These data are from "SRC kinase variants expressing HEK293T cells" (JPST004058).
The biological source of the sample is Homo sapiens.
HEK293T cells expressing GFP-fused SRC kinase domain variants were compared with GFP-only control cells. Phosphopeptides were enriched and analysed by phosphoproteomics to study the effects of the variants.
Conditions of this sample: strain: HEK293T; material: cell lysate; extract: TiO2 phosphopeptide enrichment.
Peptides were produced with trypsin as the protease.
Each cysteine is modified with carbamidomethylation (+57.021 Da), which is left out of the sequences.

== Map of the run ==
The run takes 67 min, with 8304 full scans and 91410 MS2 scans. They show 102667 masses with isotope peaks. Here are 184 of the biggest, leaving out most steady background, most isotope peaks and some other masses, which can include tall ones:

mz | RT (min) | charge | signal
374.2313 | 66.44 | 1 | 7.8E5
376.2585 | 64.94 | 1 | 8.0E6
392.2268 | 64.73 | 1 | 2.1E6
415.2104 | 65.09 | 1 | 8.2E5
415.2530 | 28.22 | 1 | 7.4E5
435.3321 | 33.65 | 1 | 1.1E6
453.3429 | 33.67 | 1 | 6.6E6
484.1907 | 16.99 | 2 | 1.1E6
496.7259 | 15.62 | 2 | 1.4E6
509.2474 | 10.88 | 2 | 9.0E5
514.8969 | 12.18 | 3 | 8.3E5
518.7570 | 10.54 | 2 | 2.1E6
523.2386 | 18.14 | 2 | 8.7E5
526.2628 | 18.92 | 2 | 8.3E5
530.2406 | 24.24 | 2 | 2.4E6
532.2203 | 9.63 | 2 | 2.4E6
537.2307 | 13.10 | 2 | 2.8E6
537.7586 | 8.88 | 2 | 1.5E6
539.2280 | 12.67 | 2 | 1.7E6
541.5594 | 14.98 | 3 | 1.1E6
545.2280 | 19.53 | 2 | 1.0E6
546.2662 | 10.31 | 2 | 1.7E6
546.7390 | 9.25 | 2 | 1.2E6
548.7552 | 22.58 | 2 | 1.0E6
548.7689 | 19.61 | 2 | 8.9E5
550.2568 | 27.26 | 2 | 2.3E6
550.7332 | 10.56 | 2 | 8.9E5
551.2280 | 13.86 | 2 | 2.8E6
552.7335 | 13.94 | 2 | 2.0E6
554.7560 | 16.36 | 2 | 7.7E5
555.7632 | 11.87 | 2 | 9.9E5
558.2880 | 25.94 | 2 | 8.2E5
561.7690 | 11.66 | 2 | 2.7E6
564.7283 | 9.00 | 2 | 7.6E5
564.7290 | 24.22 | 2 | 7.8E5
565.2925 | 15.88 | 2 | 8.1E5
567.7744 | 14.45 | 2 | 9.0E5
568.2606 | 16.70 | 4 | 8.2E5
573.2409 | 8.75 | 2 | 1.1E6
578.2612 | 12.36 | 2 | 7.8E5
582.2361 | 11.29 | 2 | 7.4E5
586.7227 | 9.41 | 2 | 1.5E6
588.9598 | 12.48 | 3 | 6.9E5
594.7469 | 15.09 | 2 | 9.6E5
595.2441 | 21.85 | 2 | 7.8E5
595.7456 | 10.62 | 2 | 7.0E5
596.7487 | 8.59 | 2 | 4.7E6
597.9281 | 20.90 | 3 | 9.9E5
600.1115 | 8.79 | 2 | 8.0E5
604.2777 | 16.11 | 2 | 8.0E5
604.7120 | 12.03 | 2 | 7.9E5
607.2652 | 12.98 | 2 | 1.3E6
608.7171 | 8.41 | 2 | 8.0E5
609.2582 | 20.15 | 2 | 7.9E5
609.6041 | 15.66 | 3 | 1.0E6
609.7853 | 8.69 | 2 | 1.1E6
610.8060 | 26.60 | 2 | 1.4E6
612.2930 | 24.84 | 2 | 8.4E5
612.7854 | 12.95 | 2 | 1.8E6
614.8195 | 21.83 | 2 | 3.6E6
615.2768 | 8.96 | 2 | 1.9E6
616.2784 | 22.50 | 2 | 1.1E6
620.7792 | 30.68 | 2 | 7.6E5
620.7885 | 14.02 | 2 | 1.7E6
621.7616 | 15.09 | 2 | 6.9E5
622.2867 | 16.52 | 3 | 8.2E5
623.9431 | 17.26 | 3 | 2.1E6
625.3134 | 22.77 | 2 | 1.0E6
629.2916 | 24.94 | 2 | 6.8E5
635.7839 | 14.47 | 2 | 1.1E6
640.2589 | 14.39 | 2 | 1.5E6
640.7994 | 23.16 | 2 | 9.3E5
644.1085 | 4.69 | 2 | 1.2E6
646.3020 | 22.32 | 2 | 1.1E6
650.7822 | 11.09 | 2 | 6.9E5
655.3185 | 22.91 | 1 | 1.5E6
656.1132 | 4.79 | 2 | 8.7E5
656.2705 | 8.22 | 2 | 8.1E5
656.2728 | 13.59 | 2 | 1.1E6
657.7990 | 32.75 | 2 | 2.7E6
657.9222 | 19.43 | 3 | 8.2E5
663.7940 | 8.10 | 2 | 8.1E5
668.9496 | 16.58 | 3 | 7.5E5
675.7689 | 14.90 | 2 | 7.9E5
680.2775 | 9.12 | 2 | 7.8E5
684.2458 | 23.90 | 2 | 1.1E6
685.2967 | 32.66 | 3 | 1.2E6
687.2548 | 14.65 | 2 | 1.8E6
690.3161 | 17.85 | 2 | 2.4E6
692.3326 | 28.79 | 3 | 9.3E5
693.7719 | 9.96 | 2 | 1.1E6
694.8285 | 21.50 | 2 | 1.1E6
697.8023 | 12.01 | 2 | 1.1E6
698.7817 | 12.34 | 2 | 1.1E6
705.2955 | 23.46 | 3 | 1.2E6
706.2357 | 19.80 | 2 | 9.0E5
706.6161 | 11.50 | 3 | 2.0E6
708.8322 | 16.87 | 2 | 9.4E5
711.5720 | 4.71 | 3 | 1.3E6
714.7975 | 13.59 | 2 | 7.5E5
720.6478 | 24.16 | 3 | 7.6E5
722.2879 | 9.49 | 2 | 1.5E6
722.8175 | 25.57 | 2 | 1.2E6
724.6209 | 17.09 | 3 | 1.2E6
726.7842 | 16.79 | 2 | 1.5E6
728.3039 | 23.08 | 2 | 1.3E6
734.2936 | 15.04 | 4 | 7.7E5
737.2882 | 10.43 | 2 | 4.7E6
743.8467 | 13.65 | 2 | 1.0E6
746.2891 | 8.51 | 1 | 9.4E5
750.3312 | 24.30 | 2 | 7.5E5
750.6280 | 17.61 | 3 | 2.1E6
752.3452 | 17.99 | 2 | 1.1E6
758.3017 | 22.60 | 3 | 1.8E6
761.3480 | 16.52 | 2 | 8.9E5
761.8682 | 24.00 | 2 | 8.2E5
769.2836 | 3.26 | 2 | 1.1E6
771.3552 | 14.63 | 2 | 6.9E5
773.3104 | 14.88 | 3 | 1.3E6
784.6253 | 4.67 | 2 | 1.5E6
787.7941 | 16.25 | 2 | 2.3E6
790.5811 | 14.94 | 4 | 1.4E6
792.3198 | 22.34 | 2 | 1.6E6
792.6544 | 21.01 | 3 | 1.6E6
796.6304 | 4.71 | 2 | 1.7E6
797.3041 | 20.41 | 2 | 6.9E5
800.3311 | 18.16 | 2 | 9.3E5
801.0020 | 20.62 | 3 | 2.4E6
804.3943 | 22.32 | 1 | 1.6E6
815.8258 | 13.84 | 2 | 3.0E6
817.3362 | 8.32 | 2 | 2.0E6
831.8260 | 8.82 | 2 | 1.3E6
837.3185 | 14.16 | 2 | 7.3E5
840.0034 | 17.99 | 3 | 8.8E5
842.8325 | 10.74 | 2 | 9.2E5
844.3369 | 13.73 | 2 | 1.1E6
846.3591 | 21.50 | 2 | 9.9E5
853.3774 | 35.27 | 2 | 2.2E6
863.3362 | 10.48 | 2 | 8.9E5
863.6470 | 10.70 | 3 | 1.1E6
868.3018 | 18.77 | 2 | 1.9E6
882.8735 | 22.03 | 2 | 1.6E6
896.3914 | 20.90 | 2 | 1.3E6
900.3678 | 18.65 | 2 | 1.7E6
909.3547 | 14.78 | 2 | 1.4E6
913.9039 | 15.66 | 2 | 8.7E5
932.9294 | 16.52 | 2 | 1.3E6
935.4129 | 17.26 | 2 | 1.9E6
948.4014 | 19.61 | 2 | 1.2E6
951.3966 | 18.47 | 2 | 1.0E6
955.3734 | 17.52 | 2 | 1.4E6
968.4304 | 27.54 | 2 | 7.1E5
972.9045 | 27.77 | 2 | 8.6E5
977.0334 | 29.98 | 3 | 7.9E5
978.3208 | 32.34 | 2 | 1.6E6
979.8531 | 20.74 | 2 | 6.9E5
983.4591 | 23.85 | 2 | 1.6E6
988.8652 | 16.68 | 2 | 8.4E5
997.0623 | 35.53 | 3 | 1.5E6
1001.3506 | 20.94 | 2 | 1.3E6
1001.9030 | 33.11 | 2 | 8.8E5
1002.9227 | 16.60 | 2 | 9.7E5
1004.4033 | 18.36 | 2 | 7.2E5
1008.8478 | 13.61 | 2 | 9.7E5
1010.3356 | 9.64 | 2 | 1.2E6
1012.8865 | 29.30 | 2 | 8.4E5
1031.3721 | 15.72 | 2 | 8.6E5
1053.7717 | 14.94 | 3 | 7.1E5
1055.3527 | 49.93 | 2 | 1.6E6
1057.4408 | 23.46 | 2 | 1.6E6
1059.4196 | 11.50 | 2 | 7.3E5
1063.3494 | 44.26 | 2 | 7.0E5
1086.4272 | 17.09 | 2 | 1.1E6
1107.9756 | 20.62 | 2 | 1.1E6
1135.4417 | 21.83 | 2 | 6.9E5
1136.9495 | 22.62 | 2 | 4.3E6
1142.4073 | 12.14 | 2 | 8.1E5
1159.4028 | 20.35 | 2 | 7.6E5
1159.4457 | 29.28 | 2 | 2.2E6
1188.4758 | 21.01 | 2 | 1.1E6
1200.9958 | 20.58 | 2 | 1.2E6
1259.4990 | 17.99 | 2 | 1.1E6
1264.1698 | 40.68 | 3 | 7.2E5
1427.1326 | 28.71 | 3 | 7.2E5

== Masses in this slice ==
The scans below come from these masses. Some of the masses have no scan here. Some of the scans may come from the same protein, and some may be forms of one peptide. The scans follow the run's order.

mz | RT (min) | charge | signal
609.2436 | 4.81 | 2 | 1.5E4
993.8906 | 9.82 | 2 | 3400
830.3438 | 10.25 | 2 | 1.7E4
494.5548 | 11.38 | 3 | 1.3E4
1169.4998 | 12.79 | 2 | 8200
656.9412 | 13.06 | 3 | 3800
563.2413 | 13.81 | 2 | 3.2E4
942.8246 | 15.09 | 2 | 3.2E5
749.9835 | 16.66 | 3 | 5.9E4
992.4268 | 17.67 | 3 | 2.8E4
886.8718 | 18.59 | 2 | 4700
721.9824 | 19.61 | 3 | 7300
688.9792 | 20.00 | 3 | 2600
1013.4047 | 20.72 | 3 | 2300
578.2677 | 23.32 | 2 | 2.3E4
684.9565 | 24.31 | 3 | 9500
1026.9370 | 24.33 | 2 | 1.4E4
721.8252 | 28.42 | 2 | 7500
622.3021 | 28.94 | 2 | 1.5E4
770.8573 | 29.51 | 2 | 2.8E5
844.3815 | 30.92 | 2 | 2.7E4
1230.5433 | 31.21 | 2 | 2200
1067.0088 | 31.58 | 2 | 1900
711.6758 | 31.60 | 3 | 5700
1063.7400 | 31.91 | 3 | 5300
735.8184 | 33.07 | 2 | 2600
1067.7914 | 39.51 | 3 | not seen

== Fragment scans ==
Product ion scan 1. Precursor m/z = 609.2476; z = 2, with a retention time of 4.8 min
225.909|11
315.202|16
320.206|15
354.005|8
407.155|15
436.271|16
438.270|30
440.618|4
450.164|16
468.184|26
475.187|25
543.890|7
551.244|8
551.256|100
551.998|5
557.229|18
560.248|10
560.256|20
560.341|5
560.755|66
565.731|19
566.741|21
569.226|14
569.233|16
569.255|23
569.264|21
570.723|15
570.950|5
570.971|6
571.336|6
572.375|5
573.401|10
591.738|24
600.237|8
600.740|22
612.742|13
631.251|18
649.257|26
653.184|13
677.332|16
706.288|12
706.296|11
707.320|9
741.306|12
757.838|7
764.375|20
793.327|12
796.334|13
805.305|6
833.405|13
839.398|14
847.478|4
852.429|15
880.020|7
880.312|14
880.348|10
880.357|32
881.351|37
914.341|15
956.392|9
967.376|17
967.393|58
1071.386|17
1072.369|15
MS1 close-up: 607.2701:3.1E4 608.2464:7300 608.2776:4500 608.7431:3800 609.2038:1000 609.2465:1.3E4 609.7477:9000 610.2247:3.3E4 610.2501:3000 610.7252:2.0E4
Match: SYSSSHSS[Phospho]PAK
Est. probability: 85%
Other possibilities: SYSSSHS[Phospho]SPAK, 15%
The peaks do not settle the modification site.
Protein: Inactive tyrosine-protein kinase PEAK1 (PEAK1, Q9H792)
Fragment annotation (first sequence): 315.20 [y3 +PAK], 569.23 [y5 +SS[Phospho]], 706.29 [y6 +H], 793.33 [y7 +S], 880.36 [y8 +S], 967.39 [y9 +S], 565.73 [y10++ +Y], 649.26 [b6], 1071.39 [b10], 475.19 [y9-H2O++], 407.16 [b4-H2O], 631.25 [b6-H2O], 805.31 [b8-H3PO4], 560.26 [p-H3PO4++], 600.24 [p-H2O++], 600.74 [p-NH3++]

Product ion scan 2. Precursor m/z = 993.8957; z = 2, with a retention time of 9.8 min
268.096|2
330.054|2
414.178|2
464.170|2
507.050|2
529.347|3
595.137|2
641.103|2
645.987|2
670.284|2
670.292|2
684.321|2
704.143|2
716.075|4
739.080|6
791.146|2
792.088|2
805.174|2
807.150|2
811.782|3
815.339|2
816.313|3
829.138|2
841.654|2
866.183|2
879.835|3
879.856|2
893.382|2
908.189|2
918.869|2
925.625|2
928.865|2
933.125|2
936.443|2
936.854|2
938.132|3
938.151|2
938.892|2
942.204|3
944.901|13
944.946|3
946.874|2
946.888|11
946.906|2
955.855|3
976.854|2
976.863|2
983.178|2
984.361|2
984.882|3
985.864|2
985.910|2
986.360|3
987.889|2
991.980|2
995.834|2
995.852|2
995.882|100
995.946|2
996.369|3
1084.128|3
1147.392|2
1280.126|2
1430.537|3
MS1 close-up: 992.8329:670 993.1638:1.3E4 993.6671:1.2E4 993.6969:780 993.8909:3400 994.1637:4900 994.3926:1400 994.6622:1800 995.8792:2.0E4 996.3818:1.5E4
Match: NNQGQQQNMES[Phospho]SGSQGGR
Est. probability: 15%
Other possibilities: NNQGQQQNMESSGS[Phospho]QGGR, 10%; NNQGQQQNMESS[Phospho]GSQGGR, 10%
The peaks do not settle the modification site.
Protein: TATA-binding protein-associated factor 2N (TAF15, Q92804), if the peptide is right
Fragment annotation (first sequence): 879.86 [y16++], 936.85 [y17++ +N], 414.18 [b4], 670.29 [b6 +QQ], 464.17 [y9-NH3++], 944.90 [p-H3PO4++], 984.88 [p-H2O++]

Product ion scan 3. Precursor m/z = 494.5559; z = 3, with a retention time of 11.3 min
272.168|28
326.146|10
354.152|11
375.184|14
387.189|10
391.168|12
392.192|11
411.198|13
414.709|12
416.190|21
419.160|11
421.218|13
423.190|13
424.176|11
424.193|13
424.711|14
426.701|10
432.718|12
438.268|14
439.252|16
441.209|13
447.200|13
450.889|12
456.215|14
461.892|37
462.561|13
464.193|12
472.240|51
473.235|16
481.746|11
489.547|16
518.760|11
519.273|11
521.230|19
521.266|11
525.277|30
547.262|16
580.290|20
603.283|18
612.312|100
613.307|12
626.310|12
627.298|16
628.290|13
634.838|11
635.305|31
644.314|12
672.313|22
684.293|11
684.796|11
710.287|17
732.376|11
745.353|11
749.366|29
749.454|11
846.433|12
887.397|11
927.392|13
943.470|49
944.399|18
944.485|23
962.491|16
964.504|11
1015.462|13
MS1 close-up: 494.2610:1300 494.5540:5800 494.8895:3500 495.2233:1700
Match: PQSQPPHSSPS[Phospho]PR
Est. probability: 70%
Other possibilities: PQSQPPHSS[Phospho]PSPR, 15%
The peaks do not settle the modification site.
Protein: CREB-binding protein (CREBBP, Q92793) (or a close relative)
Fragment annotation (first sequence): 272.17 [y2 +PR], 710.29 [y6], 424.18 [y7++ +H], 944.40 [y8 +P], 521.23 [y9++ +P], 441.21 [b4], 525.28 [y5-H3PO4], 612.31 [y6-H3PO4], 749.37 [y7-H3PO4], 375.18 [y7-H3PO4++], 464.19 [y8-NH3++], 943.47 [y9-H3PO4], 472.24 [y9-H3PO4++], 684.29 [y12-NH3++], 461.89 [p-H3PO4+++], 684.80 [y12-NH3++ M+1]

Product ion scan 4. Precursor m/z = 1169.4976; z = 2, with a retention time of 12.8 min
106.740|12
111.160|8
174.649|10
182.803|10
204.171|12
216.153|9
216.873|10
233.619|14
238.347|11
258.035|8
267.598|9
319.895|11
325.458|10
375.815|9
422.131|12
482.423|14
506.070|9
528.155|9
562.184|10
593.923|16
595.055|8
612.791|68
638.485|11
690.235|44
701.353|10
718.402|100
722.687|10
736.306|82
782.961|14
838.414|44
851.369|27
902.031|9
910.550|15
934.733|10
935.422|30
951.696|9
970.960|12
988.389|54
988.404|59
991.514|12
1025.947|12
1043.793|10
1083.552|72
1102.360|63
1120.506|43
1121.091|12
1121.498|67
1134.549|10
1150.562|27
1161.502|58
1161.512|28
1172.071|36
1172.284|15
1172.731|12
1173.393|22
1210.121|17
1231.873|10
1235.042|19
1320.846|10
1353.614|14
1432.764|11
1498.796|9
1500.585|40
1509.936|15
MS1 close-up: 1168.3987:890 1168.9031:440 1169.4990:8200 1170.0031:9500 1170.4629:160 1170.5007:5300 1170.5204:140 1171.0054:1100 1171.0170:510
Match: VQQSSESSTSS[Phospho]PSQHEATPGAR
Est. probability: 35%
Other possibilities: VQQSSESSTS[Phospho]SPSQHEATPGAR, 10%
The peaks do not settle the modification site.
Protein: Zinc finger CCCH domain-containing protein 11A (ZC3H11A, O75152) (or a close relative), if the peptide is right
Fragment annotation (first sequence): 701.35 [y7], 838.41 [y8 +H], 1150.56 [y11 +PSQ], 1500.59 [b14], 1120.51 [p-H3PO4++]

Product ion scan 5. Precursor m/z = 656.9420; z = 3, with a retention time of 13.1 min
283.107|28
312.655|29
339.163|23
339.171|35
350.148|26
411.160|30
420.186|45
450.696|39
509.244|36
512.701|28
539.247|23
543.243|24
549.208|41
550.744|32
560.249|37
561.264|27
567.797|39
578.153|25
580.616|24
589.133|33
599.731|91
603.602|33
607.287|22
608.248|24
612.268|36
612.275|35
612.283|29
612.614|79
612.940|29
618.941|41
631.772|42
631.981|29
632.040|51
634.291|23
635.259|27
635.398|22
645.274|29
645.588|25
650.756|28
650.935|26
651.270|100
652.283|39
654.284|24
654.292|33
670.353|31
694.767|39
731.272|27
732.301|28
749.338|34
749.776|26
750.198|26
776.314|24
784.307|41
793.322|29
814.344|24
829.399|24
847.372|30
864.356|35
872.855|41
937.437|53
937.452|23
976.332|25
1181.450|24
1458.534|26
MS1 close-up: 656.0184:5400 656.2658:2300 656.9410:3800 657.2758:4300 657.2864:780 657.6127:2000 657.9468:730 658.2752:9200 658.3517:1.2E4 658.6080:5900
Match: QPASAQSTPSTT[Phospho]PHSS[Phospho]PK
Est. probability: 50%
Other possibilities: QPASAQSTPS[Phospho]TTPHSS[Phospho]PK, 15%; QPASAQSTPSTT[Phospho]PHS[Phospho]SPK, 10%; QPASAQSTPST[Phospho]TPHSS[Phospho]PK, 10%
The peaks do not settle the modification site.
Protein: Putative monooxygenase p33MONOX (KIAA1191, Q96A73)
Fragment annotation (first sequence): 411.16 [y3 +S[Phospho]PK], 635.26 [y5 +HS], 732.30 [y6 +P], 599.73 [y10++], 793.32 [y14++], 1181.45 [y10-NH3], 550.74 [y10-H3PO4++], 784.31 [y14-H2O++], 937.44 [b10-H2O], 814.34 [b16-H3PO4++], 650.94 [p-H2O+++], 651.27 [p-NH3+++]

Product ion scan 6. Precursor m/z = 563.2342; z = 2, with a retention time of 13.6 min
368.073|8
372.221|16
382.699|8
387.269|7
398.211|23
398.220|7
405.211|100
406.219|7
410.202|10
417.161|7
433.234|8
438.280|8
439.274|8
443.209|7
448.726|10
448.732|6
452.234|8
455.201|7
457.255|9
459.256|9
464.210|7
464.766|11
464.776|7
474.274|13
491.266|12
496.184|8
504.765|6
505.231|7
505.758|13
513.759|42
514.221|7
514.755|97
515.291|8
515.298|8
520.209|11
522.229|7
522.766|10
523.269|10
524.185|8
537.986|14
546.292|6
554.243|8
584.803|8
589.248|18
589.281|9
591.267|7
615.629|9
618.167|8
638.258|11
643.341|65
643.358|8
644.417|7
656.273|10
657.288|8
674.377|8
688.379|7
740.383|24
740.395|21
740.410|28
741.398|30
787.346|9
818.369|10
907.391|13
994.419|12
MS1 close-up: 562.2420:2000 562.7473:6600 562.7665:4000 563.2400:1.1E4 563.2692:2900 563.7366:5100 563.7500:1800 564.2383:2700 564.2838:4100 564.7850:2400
Match: MSS[Phospho]PPSSPQK
Est. probability: 98%
Other possibilities: none close
Protein: Fibronectin type-III domain-containing protein 3A (FNDC3A, Q9Y2H6)
Fragment annotation: 372.22 [y3 +PQK], 459.26 [y4 +S], 546.29 [y5 +S], 643.34 [y6 +P], 740.40 [y7 +P], 907.39 [y8 +S[Phospho]], 994.42 [y9 +S], 405.21 [y8-H3PO4++], 448.73 [y9-H3PO4++], 368.07 [b3-H2O], 656.27 [b7-H3PO4]

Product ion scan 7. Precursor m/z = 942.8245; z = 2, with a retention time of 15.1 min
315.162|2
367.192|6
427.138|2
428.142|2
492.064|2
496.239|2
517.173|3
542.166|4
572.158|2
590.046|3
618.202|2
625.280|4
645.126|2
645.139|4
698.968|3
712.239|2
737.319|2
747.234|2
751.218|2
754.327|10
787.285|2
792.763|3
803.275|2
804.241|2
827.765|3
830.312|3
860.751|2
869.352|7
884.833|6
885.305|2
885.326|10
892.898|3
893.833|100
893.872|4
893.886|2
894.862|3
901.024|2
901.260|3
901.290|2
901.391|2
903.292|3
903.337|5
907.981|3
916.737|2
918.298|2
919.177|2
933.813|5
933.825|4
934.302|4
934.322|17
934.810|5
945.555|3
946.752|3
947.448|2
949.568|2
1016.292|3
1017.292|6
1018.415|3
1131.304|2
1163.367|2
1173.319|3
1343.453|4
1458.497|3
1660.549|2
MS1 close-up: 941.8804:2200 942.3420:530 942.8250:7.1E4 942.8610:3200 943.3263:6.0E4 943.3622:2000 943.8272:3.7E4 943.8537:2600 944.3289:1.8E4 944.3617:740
Match: KMS[Phospho]DDEDDDEEEYGK
Est. probability: 99%
Other possibilities: none close
Protein: Transcription elongation factor SPT6 (SUPT6H, Q7KZ85)
Fragment annotation: 367.19 [y3 +YGK], 496.24 [y4 +E], 625.28 [y5 +E], 754.33 [y6 +E], 869.35 [y7 +D], 1343.45 [y11], 1458.50 [y12 +D], 427.14 [b3 +KMS[Phospho]], 542.17 [b4 +D], 901.26 [b7 +DED], 1016.29 [b8 +D], 1131.30 [b9 +D], 804.24 [y13-H2O++], 803.28 [b7-H3PO4], 918.30 [b8-H3PO4], 517.17 [b9-H3PO4++], 751.22 [b12-NH3++], 860.75 [b14-H2O++], 893.83 [p-H3PO4++], 933.81 [p-H2O++], 934.30 [p-NH3++], 934.81 [p-NH3++ M+1]

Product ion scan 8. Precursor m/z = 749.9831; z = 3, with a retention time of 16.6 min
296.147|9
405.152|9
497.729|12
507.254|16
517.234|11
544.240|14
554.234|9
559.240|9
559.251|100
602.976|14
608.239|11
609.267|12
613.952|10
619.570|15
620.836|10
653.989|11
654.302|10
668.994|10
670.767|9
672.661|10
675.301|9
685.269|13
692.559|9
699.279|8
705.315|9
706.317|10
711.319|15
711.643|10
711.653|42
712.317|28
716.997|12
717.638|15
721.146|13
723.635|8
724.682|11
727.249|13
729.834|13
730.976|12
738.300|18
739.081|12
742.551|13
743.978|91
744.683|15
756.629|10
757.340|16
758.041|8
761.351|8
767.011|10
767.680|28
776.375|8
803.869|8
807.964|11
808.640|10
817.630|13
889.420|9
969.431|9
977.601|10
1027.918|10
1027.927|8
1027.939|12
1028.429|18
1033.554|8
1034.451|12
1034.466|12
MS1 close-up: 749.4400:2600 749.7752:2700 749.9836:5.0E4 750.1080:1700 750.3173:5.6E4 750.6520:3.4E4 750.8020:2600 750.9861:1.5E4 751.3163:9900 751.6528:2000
Match: GHTDTEGRPPS[Phospho]PPPTST[Phospho]PEK
Est. probability: 20%
Other possibilities: GHTDTEGRPPS[Phospho]PPPTS[Phospho]TPEK, 15%; GHTDTEGRPPS[Phospho]PPPT[Phospho]STPEK, 10%
The peaks do not settle the modification site.
Protein: Heat shock factor protein 1 (HSF1, Q00613), if the peptide is right
Fragment annotation (first sequence): 517.23 [y9++], 730.98 [y19+++], 608.24 [b11++], 559.25 [b11-H3PO4++], 743.98 [p-H2O+++]

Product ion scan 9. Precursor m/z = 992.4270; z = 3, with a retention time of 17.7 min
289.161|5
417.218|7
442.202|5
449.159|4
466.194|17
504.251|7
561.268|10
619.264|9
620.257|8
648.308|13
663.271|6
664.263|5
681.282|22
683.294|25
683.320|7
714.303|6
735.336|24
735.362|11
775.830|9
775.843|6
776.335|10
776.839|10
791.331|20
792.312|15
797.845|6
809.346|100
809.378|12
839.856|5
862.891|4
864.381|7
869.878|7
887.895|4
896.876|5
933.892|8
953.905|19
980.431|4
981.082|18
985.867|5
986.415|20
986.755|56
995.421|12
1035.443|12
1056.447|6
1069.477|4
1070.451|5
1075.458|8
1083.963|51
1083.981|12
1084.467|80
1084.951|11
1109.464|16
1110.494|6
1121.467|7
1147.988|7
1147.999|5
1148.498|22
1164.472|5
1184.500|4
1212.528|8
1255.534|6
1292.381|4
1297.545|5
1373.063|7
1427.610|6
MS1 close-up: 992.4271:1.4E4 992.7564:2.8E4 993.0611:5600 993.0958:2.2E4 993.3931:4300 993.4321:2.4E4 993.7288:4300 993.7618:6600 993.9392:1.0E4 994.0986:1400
Match: QSSYSQQPYNNQGQQQNMESSGSQGGR
Est. probability: 99%
Other possibilities: none close
Protein: TATA-binding protein-associated factor 2N (TAF15, Q92804)
Fragment annotation: 289.16 [y3 +GGR], 417.22 [y4 +Q], 504.25 [y5 +S], 561.27 [y6 +G], 648.31 [y7 +S], 735.34 [y8 +S], 864.38 [y9 +E], 995.42 [y10 +M], 1109.46 [y11 +N], 619.26 [y12++ +Q], 683.29 [y13++ +Q], 775.83 [y15++ +GQ], 839.86 [y16++ +Q], 896.88 [y17++ +N], 953.91 [y18++ +N], 1035.44 [y19++ +Y], 1083.96 [y20++ +P], 1148.00 [y21++ +Q], 1255.53 [y23++ +SQ], 466.19 [b4], 681.28 [b6 +SQ], 809.35 [b7 +Q], 1297.55 [b11], 1075.46 [y20-NH3++], 449.16 [b4-NH3], 663.27 [b6-H2O], 664.26 [b6-NH3], 791.33 [b7-H2O], 792.31 [b7-NH3], 986.42 [p-H2O+++], 986.76 [p-NH3+++], 442.20 [int QGQQ], 776.34 [y15++ M+1], 776.84 [y15++ M+2], 1084.47 [y20++ M+1]

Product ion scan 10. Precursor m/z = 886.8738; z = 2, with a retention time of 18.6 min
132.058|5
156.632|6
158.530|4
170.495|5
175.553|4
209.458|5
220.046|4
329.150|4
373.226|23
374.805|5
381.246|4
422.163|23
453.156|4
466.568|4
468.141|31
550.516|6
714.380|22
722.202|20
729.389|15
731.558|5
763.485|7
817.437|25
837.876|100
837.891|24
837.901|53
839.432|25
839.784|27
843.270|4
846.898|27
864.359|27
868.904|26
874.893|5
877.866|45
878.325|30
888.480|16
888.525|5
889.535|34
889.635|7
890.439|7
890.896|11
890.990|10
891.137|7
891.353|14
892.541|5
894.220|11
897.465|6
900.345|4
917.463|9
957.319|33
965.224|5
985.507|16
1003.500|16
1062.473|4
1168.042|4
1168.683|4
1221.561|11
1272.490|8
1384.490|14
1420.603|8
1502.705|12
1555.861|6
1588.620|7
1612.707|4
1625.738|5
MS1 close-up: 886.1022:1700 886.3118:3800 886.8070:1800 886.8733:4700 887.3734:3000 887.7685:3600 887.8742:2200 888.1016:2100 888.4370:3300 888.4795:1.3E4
Match: KGS[Phospho]DSDTDASNLETPR
Est. probability: 50%
Other possibilities: KGSDS[Phospho]DTDASNLETPR, 20%; KGSDSDT[Phospho]DASNLETPR, 10%
The peaks do not settle the modification site.
Protein: Transcription factor Sp9 (SP9, P0CG40)
Fragment annotation (first sequence): 373.23 [y3 +TPR], 729.39 [y6 +NLE], 1420.60 [y13], 468.14 [b4], 957.32 [b9], 837.88 [p-H3PO4++], 877.87 [p-H2O++]

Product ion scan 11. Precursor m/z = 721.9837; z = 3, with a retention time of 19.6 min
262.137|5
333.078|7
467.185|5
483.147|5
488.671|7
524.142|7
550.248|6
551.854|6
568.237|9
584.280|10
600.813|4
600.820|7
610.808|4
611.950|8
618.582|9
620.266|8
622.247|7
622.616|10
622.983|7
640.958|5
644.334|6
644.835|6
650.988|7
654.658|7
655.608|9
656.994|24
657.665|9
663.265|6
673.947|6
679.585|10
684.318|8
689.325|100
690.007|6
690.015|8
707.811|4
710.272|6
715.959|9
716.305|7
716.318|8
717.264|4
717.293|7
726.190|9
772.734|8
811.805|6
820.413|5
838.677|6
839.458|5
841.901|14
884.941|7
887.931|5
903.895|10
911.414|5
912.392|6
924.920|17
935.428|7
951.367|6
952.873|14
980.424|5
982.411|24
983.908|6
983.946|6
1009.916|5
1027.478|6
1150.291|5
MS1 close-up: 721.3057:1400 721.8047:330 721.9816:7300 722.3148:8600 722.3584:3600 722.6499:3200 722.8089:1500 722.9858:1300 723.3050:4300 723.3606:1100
Match: TVS[Phospho]DNSLS[Phospho]NSRGEGKPDLK
Est. probability: 35%
Other possibilities: TVS[Phospho]DNS[Phospho]LSNSRGEGKPDLK, 35%; TVSDNS[Phospho]LS[Phospho]NSRGEGKPDLK, 10%
The peaks do not settle the modification site.
Protein: Formin-binding protein 1 (FNBP1, Q96RU3), if the peptide is right
Fragment annotation (first sequence): 600.82 [y11++], 684.32 [y12++ +S[Phospho]], 982.41 [y17++], 483.15 [b4], 952.87 [b17++], 689.33 [p-H3PO4+++], 716.31 [p-NH3+++]

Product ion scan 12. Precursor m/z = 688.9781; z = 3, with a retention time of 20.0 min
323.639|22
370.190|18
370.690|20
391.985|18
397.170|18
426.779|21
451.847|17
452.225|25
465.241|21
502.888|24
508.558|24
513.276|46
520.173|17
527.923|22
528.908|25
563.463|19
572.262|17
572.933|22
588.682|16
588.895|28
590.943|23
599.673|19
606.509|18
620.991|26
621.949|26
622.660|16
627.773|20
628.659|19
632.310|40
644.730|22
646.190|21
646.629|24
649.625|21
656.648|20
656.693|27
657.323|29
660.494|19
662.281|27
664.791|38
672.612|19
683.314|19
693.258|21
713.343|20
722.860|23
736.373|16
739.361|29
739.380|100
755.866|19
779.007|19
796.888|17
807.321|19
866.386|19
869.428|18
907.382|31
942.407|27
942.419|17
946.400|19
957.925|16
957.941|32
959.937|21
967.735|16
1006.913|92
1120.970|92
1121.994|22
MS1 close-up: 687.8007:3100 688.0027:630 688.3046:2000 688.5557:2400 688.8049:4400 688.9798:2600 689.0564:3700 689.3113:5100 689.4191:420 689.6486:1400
Match: APES[Phospho]ESEKPTPLSTGQGNR
Est. probability: 35%
Other possibilities: APESESEKPT[Phospho]PLSTGQGNR, 15%; APESESEKPTPLS[Phospho]TGQGNR, 5%
The peaks do not settle the modification site.
Protein: Zinc finger protein 518A (ZNF518A, Q6AHZ1), if the peptide is right
Fragment annotation (first sequence): 632.31 [y6], 465.24 [y9++ +PLS], 736.37 [y14++], 664.79 [b12-H2O++], 683.31 [p-NH3+++]

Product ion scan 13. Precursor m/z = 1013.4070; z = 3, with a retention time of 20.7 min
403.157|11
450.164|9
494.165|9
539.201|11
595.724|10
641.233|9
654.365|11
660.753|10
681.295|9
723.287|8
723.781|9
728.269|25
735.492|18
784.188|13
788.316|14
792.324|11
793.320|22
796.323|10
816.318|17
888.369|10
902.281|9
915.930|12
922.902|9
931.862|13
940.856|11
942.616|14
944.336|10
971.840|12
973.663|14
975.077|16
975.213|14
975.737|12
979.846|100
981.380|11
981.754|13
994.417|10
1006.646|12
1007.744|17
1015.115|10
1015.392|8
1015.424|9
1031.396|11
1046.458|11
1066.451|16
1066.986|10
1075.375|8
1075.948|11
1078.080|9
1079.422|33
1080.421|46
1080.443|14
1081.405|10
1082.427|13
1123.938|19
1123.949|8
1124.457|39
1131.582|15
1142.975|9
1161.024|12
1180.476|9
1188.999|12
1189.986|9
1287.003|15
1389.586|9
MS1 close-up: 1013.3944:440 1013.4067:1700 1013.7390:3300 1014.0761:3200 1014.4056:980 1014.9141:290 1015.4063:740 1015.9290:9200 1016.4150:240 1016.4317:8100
Match: [Gln->pyro-Glu]-QSSYSQQPYNNQGQQQNMESSGS[Phospho]QGGR
Est. probability: 45%
Other possibilities: [Gln->pyro-Glu]-QSSYSQQPYNNQGQQQNMESS[Phospho]GSQGGR, 10%
The peaks do not settle the modification site.
Protein: TATA-binding protein-associated factor 2N (TAF15, Q92804), if the peptide is right
Fragment annotation (first sequence): 641.23 [y6], 728.27 [y7 +S], 944.34 [y9 +ES], 1075.38 [y10 +M], 723.29 [y13++ +QQN], 1123.95 [y20++], 792.32 [b7], 1287.00 [y23-NH3++], 1007.74 [p-NH3+++]

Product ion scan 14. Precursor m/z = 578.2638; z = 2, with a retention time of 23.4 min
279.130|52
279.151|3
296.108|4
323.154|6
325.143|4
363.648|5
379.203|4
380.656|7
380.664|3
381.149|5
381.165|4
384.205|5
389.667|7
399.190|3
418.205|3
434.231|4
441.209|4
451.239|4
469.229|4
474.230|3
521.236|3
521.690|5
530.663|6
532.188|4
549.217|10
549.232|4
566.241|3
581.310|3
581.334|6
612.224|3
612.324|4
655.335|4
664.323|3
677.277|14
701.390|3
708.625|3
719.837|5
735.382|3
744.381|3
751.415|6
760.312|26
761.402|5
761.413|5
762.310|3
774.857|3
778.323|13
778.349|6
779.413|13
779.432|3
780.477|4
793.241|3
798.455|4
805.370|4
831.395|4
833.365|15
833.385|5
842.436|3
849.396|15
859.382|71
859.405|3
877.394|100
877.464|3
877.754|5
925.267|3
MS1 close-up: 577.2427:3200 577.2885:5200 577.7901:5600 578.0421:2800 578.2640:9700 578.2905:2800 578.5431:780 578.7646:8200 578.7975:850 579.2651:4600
Match: RS[Phospho]PQQTVPY
Est. probability: 95%
Other possibilities: none close
Protein: Sex comb on midleg-like protein 2 (SCML2, Q9UQR0)
Fragment annotation: 549.22 [b4], 677.28 [b5 +Q], 778.32 [b6 +T], 389.67 [b6++], 877.39 [b7 +V], 451.24 [b4-H3PO4], 532.19 [b4-NH3], 760.31 [b6-H2O], 380.66 [b6-H2O++], 381.15 [b6-NH3++], 779.41 [b7-H3PO4], 859.38 [b7-H2O], 296.11 [a2], 849.40 [a7]

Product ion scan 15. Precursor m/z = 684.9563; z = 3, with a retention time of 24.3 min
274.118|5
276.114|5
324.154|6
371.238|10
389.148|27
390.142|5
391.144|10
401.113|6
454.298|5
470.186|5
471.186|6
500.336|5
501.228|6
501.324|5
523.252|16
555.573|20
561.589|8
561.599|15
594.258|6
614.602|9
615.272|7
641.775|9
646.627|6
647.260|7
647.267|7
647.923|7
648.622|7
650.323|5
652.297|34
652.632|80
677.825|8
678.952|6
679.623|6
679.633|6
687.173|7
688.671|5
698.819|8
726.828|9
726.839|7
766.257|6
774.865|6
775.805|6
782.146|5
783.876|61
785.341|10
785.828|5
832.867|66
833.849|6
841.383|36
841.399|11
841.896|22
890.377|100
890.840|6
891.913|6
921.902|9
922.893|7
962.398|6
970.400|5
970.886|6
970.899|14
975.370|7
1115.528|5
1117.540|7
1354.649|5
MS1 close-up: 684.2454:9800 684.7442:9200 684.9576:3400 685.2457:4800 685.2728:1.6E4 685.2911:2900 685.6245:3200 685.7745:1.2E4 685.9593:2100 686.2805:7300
Match: LCDPDGLS[Phospho]DEEDQKPVR
Est. probability: 90%
Other possibilities: none close
Protein: Protein cramped-like (CRAMP1, Q96RY5)
Fragment annotation: 371.24 [y3 +PVR], 1115.53 [y9], 641.78 [y10++ +S[Phospho]], 726.83 [y12++ +GL], 832.87 [y14++ +PD], 890.38 [y15++ +D], 970.40 [y16++ +C], 647.27 [y16+++], 274.12 [b2 +LC], 389.15 [b3 +D], 1354.65 [y12-H3PO4], 677.83 [y12-H3PO4++], 783.88 [y14-H3PO4++], 841.38 [y15-H3PO4++], 652.30 [p-H3PO4+++], 678.95 [p-H2O+++], 501.23 [int EDQK]

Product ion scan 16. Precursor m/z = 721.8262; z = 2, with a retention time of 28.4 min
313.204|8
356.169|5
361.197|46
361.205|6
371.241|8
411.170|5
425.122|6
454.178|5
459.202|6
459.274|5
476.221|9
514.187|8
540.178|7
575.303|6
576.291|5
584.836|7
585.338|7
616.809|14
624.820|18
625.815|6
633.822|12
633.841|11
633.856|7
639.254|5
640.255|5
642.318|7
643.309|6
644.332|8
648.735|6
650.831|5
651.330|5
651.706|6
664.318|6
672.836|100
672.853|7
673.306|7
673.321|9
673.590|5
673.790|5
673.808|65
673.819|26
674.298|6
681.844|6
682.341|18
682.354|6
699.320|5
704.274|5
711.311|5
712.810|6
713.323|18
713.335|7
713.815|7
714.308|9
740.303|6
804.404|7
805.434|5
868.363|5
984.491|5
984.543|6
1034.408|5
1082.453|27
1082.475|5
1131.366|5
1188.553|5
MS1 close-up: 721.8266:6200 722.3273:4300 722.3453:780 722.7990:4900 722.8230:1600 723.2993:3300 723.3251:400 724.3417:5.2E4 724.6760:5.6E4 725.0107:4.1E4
Match: SRS[Phospho]DITQVDWR
Est. probability: 80%
Other possibilities: S[Phospho]RSDITQVDWR, 20%
The peaks do not settle the modification site.
Protein: Pleckstrin homology domain-containing family M member 3 (PLEKHM3, Q6ZWE6)
Fragment annotation (first sequence): 361.20 [y2 +WR], 476.22 [y3 +D], 575.30 [y4 +V], 804.40 [y6 +TQ], 639.25 [b5], 740.30 [b6 +T], 868.36 [b7 +Q], 1082.45 [b9 +VD], 459.20 [y3-NH3], 642.32 [b6-H3PO4], 984.49 [b9-H3PO4], 672.84 [p-H3PO4++], 712.81 [p-H2O++], 713.32 [p-NH3++]

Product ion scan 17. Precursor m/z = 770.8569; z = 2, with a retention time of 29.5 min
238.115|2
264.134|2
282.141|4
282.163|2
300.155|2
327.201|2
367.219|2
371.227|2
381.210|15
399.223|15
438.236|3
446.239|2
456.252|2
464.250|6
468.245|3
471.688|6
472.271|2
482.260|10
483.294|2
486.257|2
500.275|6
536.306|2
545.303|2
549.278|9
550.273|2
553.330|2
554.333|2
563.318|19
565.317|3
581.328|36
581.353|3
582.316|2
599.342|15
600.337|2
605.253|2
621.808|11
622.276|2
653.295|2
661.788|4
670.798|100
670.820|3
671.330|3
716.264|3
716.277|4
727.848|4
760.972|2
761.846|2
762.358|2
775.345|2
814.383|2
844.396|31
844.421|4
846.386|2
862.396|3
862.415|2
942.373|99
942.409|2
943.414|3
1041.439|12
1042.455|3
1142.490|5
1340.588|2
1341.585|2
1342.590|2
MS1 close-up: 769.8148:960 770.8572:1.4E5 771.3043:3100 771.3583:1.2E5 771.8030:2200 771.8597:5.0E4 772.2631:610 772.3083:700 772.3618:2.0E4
Match: SLPTTVPES[Phospho]PNYR
Est. probability: 99%
Other possibilities: none close
Protein: La-related protein 1 (LARP1, Q6PKG0)
Fragment annotation: 549.28 [y4], 716.28 [y5 +S[Phospho]], 942.37 [y7 +PE], 471.69 [y7++], 1041.44 [y8 +V], 1142.49 [y9 +T], 622.28 [y10++ +T], 1340.59 [y11 +P], 670.80 [y11++], 399.22 [b4], 500.28 [b5 +T], 599.34 [b6 +V], 844.40 [y7-H3PO4], 621.81 [y11-H3PO4++], 661.79 [y11-H2O++], 381.21 [b4-H2O], 482.26 [b5-H2O], 581.33 [b6-H2O], 371.23 [a4], 761.85 [p-H2O++], 300.16 [int PTT], 1341.59 [y11 M+1], 1342.59 [y11 M+2]

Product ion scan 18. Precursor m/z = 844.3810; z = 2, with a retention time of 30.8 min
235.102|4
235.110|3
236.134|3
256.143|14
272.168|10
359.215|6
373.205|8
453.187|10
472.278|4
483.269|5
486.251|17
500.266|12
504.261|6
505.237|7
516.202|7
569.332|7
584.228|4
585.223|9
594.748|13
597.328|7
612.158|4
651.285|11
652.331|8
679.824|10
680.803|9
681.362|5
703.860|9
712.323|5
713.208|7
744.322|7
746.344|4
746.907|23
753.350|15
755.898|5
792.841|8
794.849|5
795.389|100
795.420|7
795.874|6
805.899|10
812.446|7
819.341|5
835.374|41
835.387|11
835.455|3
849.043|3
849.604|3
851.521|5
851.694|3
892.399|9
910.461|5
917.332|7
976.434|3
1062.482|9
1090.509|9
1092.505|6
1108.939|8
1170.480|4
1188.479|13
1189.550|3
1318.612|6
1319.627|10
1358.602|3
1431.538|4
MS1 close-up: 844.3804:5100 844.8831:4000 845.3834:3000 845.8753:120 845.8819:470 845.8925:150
Match: ISEGLPT[Phospho]PTKMT[Phospho]PR
Est. probability: 95%
Other possibilities: none close
Protein: Retinoblastoma-associated protein (RB1, P06400)
Fragment annotation: 272.17 [y2 +PR], 453.19 [y3 +T[Phospho]], 584.23 [y4 +M], 712.32 [y5 +K], 1188.48 [y9], 594.75 [y9++], 651.29 [y10++ +L], 1358.60 [y11 +G], 744.32 [y12++ +E], 500.27 [b5], 597.33 [b6 +P], 976.43 [b9 +T[Phospho]PT], 486.25 [y4-H3PO4], 812.45 [y7-H3PO4], 892.40 [y7-H2O], 1090.51 [y9-H3PO4], 1170.48 [y9-H2O], 1318.61 [b12-H3PO4], 472.28 [a5], 569.33 [a6], 795.39 [p-H3PO4++], 835.37 [p-H2O++]

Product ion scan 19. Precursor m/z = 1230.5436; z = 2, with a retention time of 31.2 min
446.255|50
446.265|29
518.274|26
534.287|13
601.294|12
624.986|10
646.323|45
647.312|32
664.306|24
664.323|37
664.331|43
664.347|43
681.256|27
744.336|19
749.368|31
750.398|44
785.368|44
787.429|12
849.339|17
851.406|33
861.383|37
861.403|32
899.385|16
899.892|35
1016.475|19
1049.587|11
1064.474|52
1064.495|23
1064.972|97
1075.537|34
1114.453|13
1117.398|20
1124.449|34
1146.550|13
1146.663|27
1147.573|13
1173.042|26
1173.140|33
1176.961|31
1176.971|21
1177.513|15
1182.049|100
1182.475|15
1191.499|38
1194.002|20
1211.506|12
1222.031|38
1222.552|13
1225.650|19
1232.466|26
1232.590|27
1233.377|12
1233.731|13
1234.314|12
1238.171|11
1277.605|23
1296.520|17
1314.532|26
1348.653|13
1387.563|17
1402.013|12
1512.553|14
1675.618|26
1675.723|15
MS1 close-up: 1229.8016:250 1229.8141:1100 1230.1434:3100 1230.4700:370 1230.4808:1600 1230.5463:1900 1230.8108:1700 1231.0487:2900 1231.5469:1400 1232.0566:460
Match: SLFTSQPS[Phospho]GEAEAPQTTDSPTTK
Est. probability: 75%
Other possibilities: S[Phospho]LFTSQPSGEAEAPQTTDSPTTK, 10%
The peaks do not settle the modification site.
Protein: Inactive tyrosine-protein kinase PEAK1 (PEAK1, Q9H792)
Fragment annotation (first sequence): 446.27 [y4], 749.37 [y7 +TDS], 1075.54 [y10 +PQT], 1146.55 [y11 +A], 664.33 [b6], 1114.45 [b10], 1314.53 [b12 +AE], 646.32 [b6-H2O], 647.31 [b6-NH3], 1016.48 [b10-H3PO4], 1296.52 [b12-H2O], 1222.03 [p-NH3++]

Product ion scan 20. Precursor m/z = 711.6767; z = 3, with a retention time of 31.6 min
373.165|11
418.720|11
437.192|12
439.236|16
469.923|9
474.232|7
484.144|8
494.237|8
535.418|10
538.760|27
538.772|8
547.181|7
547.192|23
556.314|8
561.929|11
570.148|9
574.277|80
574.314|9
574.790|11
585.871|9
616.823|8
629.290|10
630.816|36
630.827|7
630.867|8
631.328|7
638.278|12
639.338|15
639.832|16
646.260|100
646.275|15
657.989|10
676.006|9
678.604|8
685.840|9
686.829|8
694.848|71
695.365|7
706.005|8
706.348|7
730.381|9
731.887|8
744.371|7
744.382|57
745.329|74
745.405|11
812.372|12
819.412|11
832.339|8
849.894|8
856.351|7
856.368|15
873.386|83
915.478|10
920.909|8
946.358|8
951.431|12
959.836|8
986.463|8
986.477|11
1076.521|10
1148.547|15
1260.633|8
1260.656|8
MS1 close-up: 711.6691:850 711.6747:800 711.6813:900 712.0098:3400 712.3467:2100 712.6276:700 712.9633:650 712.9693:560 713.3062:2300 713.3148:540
Match: RPGQAPPDQEALQVVY[Phospho]ER
Est. probability: 99%
Other possibilities: none close
Protein: ADP-ribosylation factor-binding protein GGA2 (GGA2, Q9UJY4)
Fragment annotation: 547.19 [y3 +Y[Phospho]ER], 646.26 [y4 +V], 745.33 [y5 +V], 373.17 [y5++], 873.39 [y6 +Q], 437.19 [y6++], 986.48 [y7 +L], 812.37 [y13++], 439.24 [b4], 819.41 [b8], 474.23 [b9++ +Q], 1076.52 [b10 +E], 538.76 [b10++], 574.28 [b11++ +A], 1260.63 [b12 +L], 630.82 [b12++], 694.85 [b13++ +Q], 744.38 [b14++ +V], 856.37 [y6-NH3], 685.84 [b13-H2O++], 706.01 [p-NH3+++], 638.28 [int PPDQEA]

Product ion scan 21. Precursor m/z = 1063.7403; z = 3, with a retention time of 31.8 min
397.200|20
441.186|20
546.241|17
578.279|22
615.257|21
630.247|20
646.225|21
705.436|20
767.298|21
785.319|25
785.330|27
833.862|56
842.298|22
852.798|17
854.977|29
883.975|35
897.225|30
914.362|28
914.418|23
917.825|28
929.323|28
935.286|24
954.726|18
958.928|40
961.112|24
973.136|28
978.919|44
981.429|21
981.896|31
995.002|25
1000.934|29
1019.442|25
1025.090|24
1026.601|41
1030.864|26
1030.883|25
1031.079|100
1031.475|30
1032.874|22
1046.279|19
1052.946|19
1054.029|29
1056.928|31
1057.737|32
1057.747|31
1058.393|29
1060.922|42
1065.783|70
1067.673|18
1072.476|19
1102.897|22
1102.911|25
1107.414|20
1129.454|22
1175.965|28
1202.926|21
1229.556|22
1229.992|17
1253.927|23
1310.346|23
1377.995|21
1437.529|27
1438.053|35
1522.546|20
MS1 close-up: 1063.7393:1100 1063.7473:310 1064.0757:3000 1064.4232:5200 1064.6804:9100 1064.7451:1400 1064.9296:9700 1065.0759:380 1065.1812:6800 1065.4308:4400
Match: SIDTESQGS[Phospho]SHFS[Phospho]PPDDIGSAESNCNYK
Est. probability: 20%
Other possibilities: SIDTES[Phospho]QGSSHFS[Phospho]PPDDIGSAESNCNYK, 15%; SIDTESQGSS[Phospho]HFS[Phospho]PPDDIGSAESNCNYK, 15%; SIDTES[Phospho]QGS[Phospho]SHFSPPDDIGSAESNCNYK, 10%
The peaks do not settle the modification site.
Protein: Microfibril-associated glycoprotein 3 (MFAP3, P55082), if the peptide is right
Fragment annotation (first sequence): 785.32 [y6], 914.36 [y7 +E], 1129.45 [y10 +GSA], 785.33 [y14++], 833.86 [y15++ +P], 1437.53 [y25++], 546.24 [b5], 1030.88 [b18++], 1102.91 [b20++ +GS], 1202.93 [b22++ +AE], 1229.99 [y22-H3PO4++], 1378.00 [y24-H2O++], 615.26 [b6-H2O], 981.90 [b18-H3PO4++], 1031.08 [p-H3PO4+++], 1057.74 [p-H2O+++]

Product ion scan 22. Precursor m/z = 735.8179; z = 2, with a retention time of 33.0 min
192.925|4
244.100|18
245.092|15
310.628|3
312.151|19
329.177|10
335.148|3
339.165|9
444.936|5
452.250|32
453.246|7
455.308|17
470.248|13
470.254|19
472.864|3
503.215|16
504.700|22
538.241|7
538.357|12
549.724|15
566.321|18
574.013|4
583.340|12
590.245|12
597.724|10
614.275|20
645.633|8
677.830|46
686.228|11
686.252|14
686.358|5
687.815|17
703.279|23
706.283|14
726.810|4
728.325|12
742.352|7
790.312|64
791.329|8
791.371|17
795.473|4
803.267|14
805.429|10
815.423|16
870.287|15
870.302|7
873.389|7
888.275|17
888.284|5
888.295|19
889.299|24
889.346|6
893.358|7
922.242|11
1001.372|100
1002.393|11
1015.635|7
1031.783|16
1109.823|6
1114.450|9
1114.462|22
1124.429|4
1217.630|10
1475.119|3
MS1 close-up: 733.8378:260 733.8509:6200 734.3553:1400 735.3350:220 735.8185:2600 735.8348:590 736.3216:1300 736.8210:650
Match: ENLLLSDS[Phospho]PSCR
Est. probability: 80%
Other possibilities: ENLLLSDSPS[Phospho]CR, 20%
The peaks do not settle the modification site.
Protein: Rho-associated protein kinase 2 (ROCK2, O75116)
Fragment annotation (first sequence): 335.15 [y2 +CR], 686.23 [y5 +S[Phospho]PS], 888.30 [y7 +SD], 1001.37 [y8 +L], 1114.46 [y9 +L], 614.28 [y10++ +L], 470.25 [b4], 583.34 [b5 +L], 703.28 [y6-H3PO4], 790.31 [y7-H3PO4], 870.29 [y7-H2O], 339.17 [b3-H2O], 452.25 [b4-H2O], 566.32 [b5-NH3], 329.18 [a3], 726.81 [p-H2O++]

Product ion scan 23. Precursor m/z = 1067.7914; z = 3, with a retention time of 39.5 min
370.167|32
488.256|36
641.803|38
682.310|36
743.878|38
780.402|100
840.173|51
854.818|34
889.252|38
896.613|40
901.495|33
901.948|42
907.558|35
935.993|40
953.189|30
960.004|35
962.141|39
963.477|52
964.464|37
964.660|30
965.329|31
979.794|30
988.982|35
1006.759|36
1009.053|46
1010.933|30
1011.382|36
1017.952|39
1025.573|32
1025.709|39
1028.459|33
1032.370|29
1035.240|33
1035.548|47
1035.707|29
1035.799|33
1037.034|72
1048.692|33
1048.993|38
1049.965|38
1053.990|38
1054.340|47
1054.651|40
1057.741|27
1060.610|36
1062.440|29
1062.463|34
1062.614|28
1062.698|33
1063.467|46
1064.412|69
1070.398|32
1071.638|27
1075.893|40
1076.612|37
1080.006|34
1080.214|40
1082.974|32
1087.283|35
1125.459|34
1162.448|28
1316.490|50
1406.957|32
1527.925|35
Match: SGEDES[Phospho]QEDVLMDEAPSNLSQASTLQANR
Est. probability: 15%
Other possibilities: S[Phospho]GEDESQEDVLMDEAPSNLSQASTLQANR, 15%
The peaks do not settle the modification site.
Protein: E3 ubiquitin-protein ligase HUWE1 (HUWE1, Q7Z6Z7), if the peptide is right
Fragment annotation (first sequence): 488.26 [y4], 743.88 [y14++]

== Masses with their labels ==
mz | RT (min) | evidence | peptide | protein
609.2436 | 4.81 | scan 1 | SYSSSHSS[Phospho]PAK (site uncertain) | PEAK1
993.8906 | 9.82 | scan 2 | NNQGQQQNMES[Phospho]SGSQGGR (only a guess) | TAF15, if the peptide is right
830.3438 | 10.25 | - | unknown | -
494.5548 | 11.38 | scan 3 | PQSQPPHSSPS[Phospho]PR (site uncertain) | CREBBP (or a close relative)
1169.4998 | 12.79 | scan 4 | VQQSSESSTSS[Phospho]PSQHEATPGAR (only a guess) | ZC3H11A (or a close relative), if the peptide is right
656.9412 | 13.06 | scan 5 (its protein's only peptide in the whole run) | QPASAQSTPSTT[Phospho]PHSS[Phospho]PK (site uncertain) | KIAA1191 (rests on one peptide)
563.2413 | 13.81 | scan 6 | MSS[Phospho]PPSSPQK | FNDC3A
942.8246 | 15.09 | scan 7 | KMS[Phospho]DDEDDDEEEYGK | SUPT6H
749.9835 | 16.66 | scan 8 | GHTDTEGRPPS[Phospho]PPPTST[Phospho]PEK (only a guess) | HSF1, if the peptide is right
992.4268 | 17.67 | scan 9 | QSSYSQQPYNNQGQQQNMESSGSQGGR | TAF15
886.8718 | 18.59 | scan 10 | KGS[Phospho]DSDTDASNLETPR (site uncertain) | SP9
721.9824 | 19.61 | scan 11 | TVS[Phospho]DNSLS[Phospho]NSRGEGKPDLK (only a guess) | FNBP1, if the peptide is right
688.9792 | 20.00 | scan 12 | APES[Phospho]ESEKPTPLSTGQGNR (only a guess) | ZNF518A, if the peptide is right
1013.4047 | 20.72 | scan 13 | [Gln->pyro-Glu]-QSSYSQQPYNNQGQQQNMESSGS[Phospho]QGGR (only a guess) | TAF15, if the peptide is right
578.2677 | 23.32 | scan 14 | RS[Phospho]PQQTVPY | SCML2
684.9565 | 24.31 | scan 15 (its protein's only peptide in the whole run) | LCDPDGLS[Phospho]DEEDQKPVR | CRAMP1 (rests on one peptide)
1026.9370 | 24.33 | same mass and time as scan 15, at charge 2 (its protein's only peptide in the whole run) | LCDPDGLS[Phospho]DEEDQKPVR | CRAMP1 (rests on one peptide)
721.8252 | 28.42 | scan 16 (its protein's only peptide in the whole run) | SRS[Phospho]DITQVDWR (site uncertain) | PLEKHM3 (rests on one peptide)
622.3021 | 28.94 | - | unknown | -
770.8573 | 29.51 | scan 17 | SLPTTVPES[Phospho]PNYR | LARP1
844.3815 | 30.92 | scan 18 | ISEGLPT[Phospho]PTKMT[Phospho]PR | RB1
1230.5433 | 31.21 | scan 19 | SLFTSQPS[Phospho]GEAEAPQTTDSPTTK (site uncertain) | PEAK1
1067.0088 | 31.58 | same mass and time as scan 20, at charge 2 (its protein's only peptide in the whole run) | RPGQAPPDQEALQVVY[Phospho]ER | GGA2 (rests on one peptide)
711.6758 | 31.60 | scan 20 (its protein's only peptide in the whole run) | RPGQAPPDQEALQVVY[Phospho]ER | GGA2 (rests on one peptide)
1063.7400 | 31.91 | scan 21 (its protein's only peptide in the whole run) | SIDTESQGS[Phospho]SHFS[Phospho]PPDDIGSAESNCNYK (only a guess) | MFAP3, if the peptide is right (rests on one peptide)
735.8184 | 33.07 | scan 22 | ENLLLSDS[Phospho]PSCR (site uncertain) | ROCK2
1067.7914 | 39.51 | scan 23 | SGEDES[Phospho]QEDVLMDEAPSNLSQASTLQANR (only a guess) | HUWE1, if the peptide is right

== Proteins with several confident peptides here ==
- Scans 1 and 19: 2 peptides of Inactive tyrosine-protein kinase PEAK1 (PEAK1, Q9H792). These scans cover residues 723-733 and 819-841 of its 1746 residues.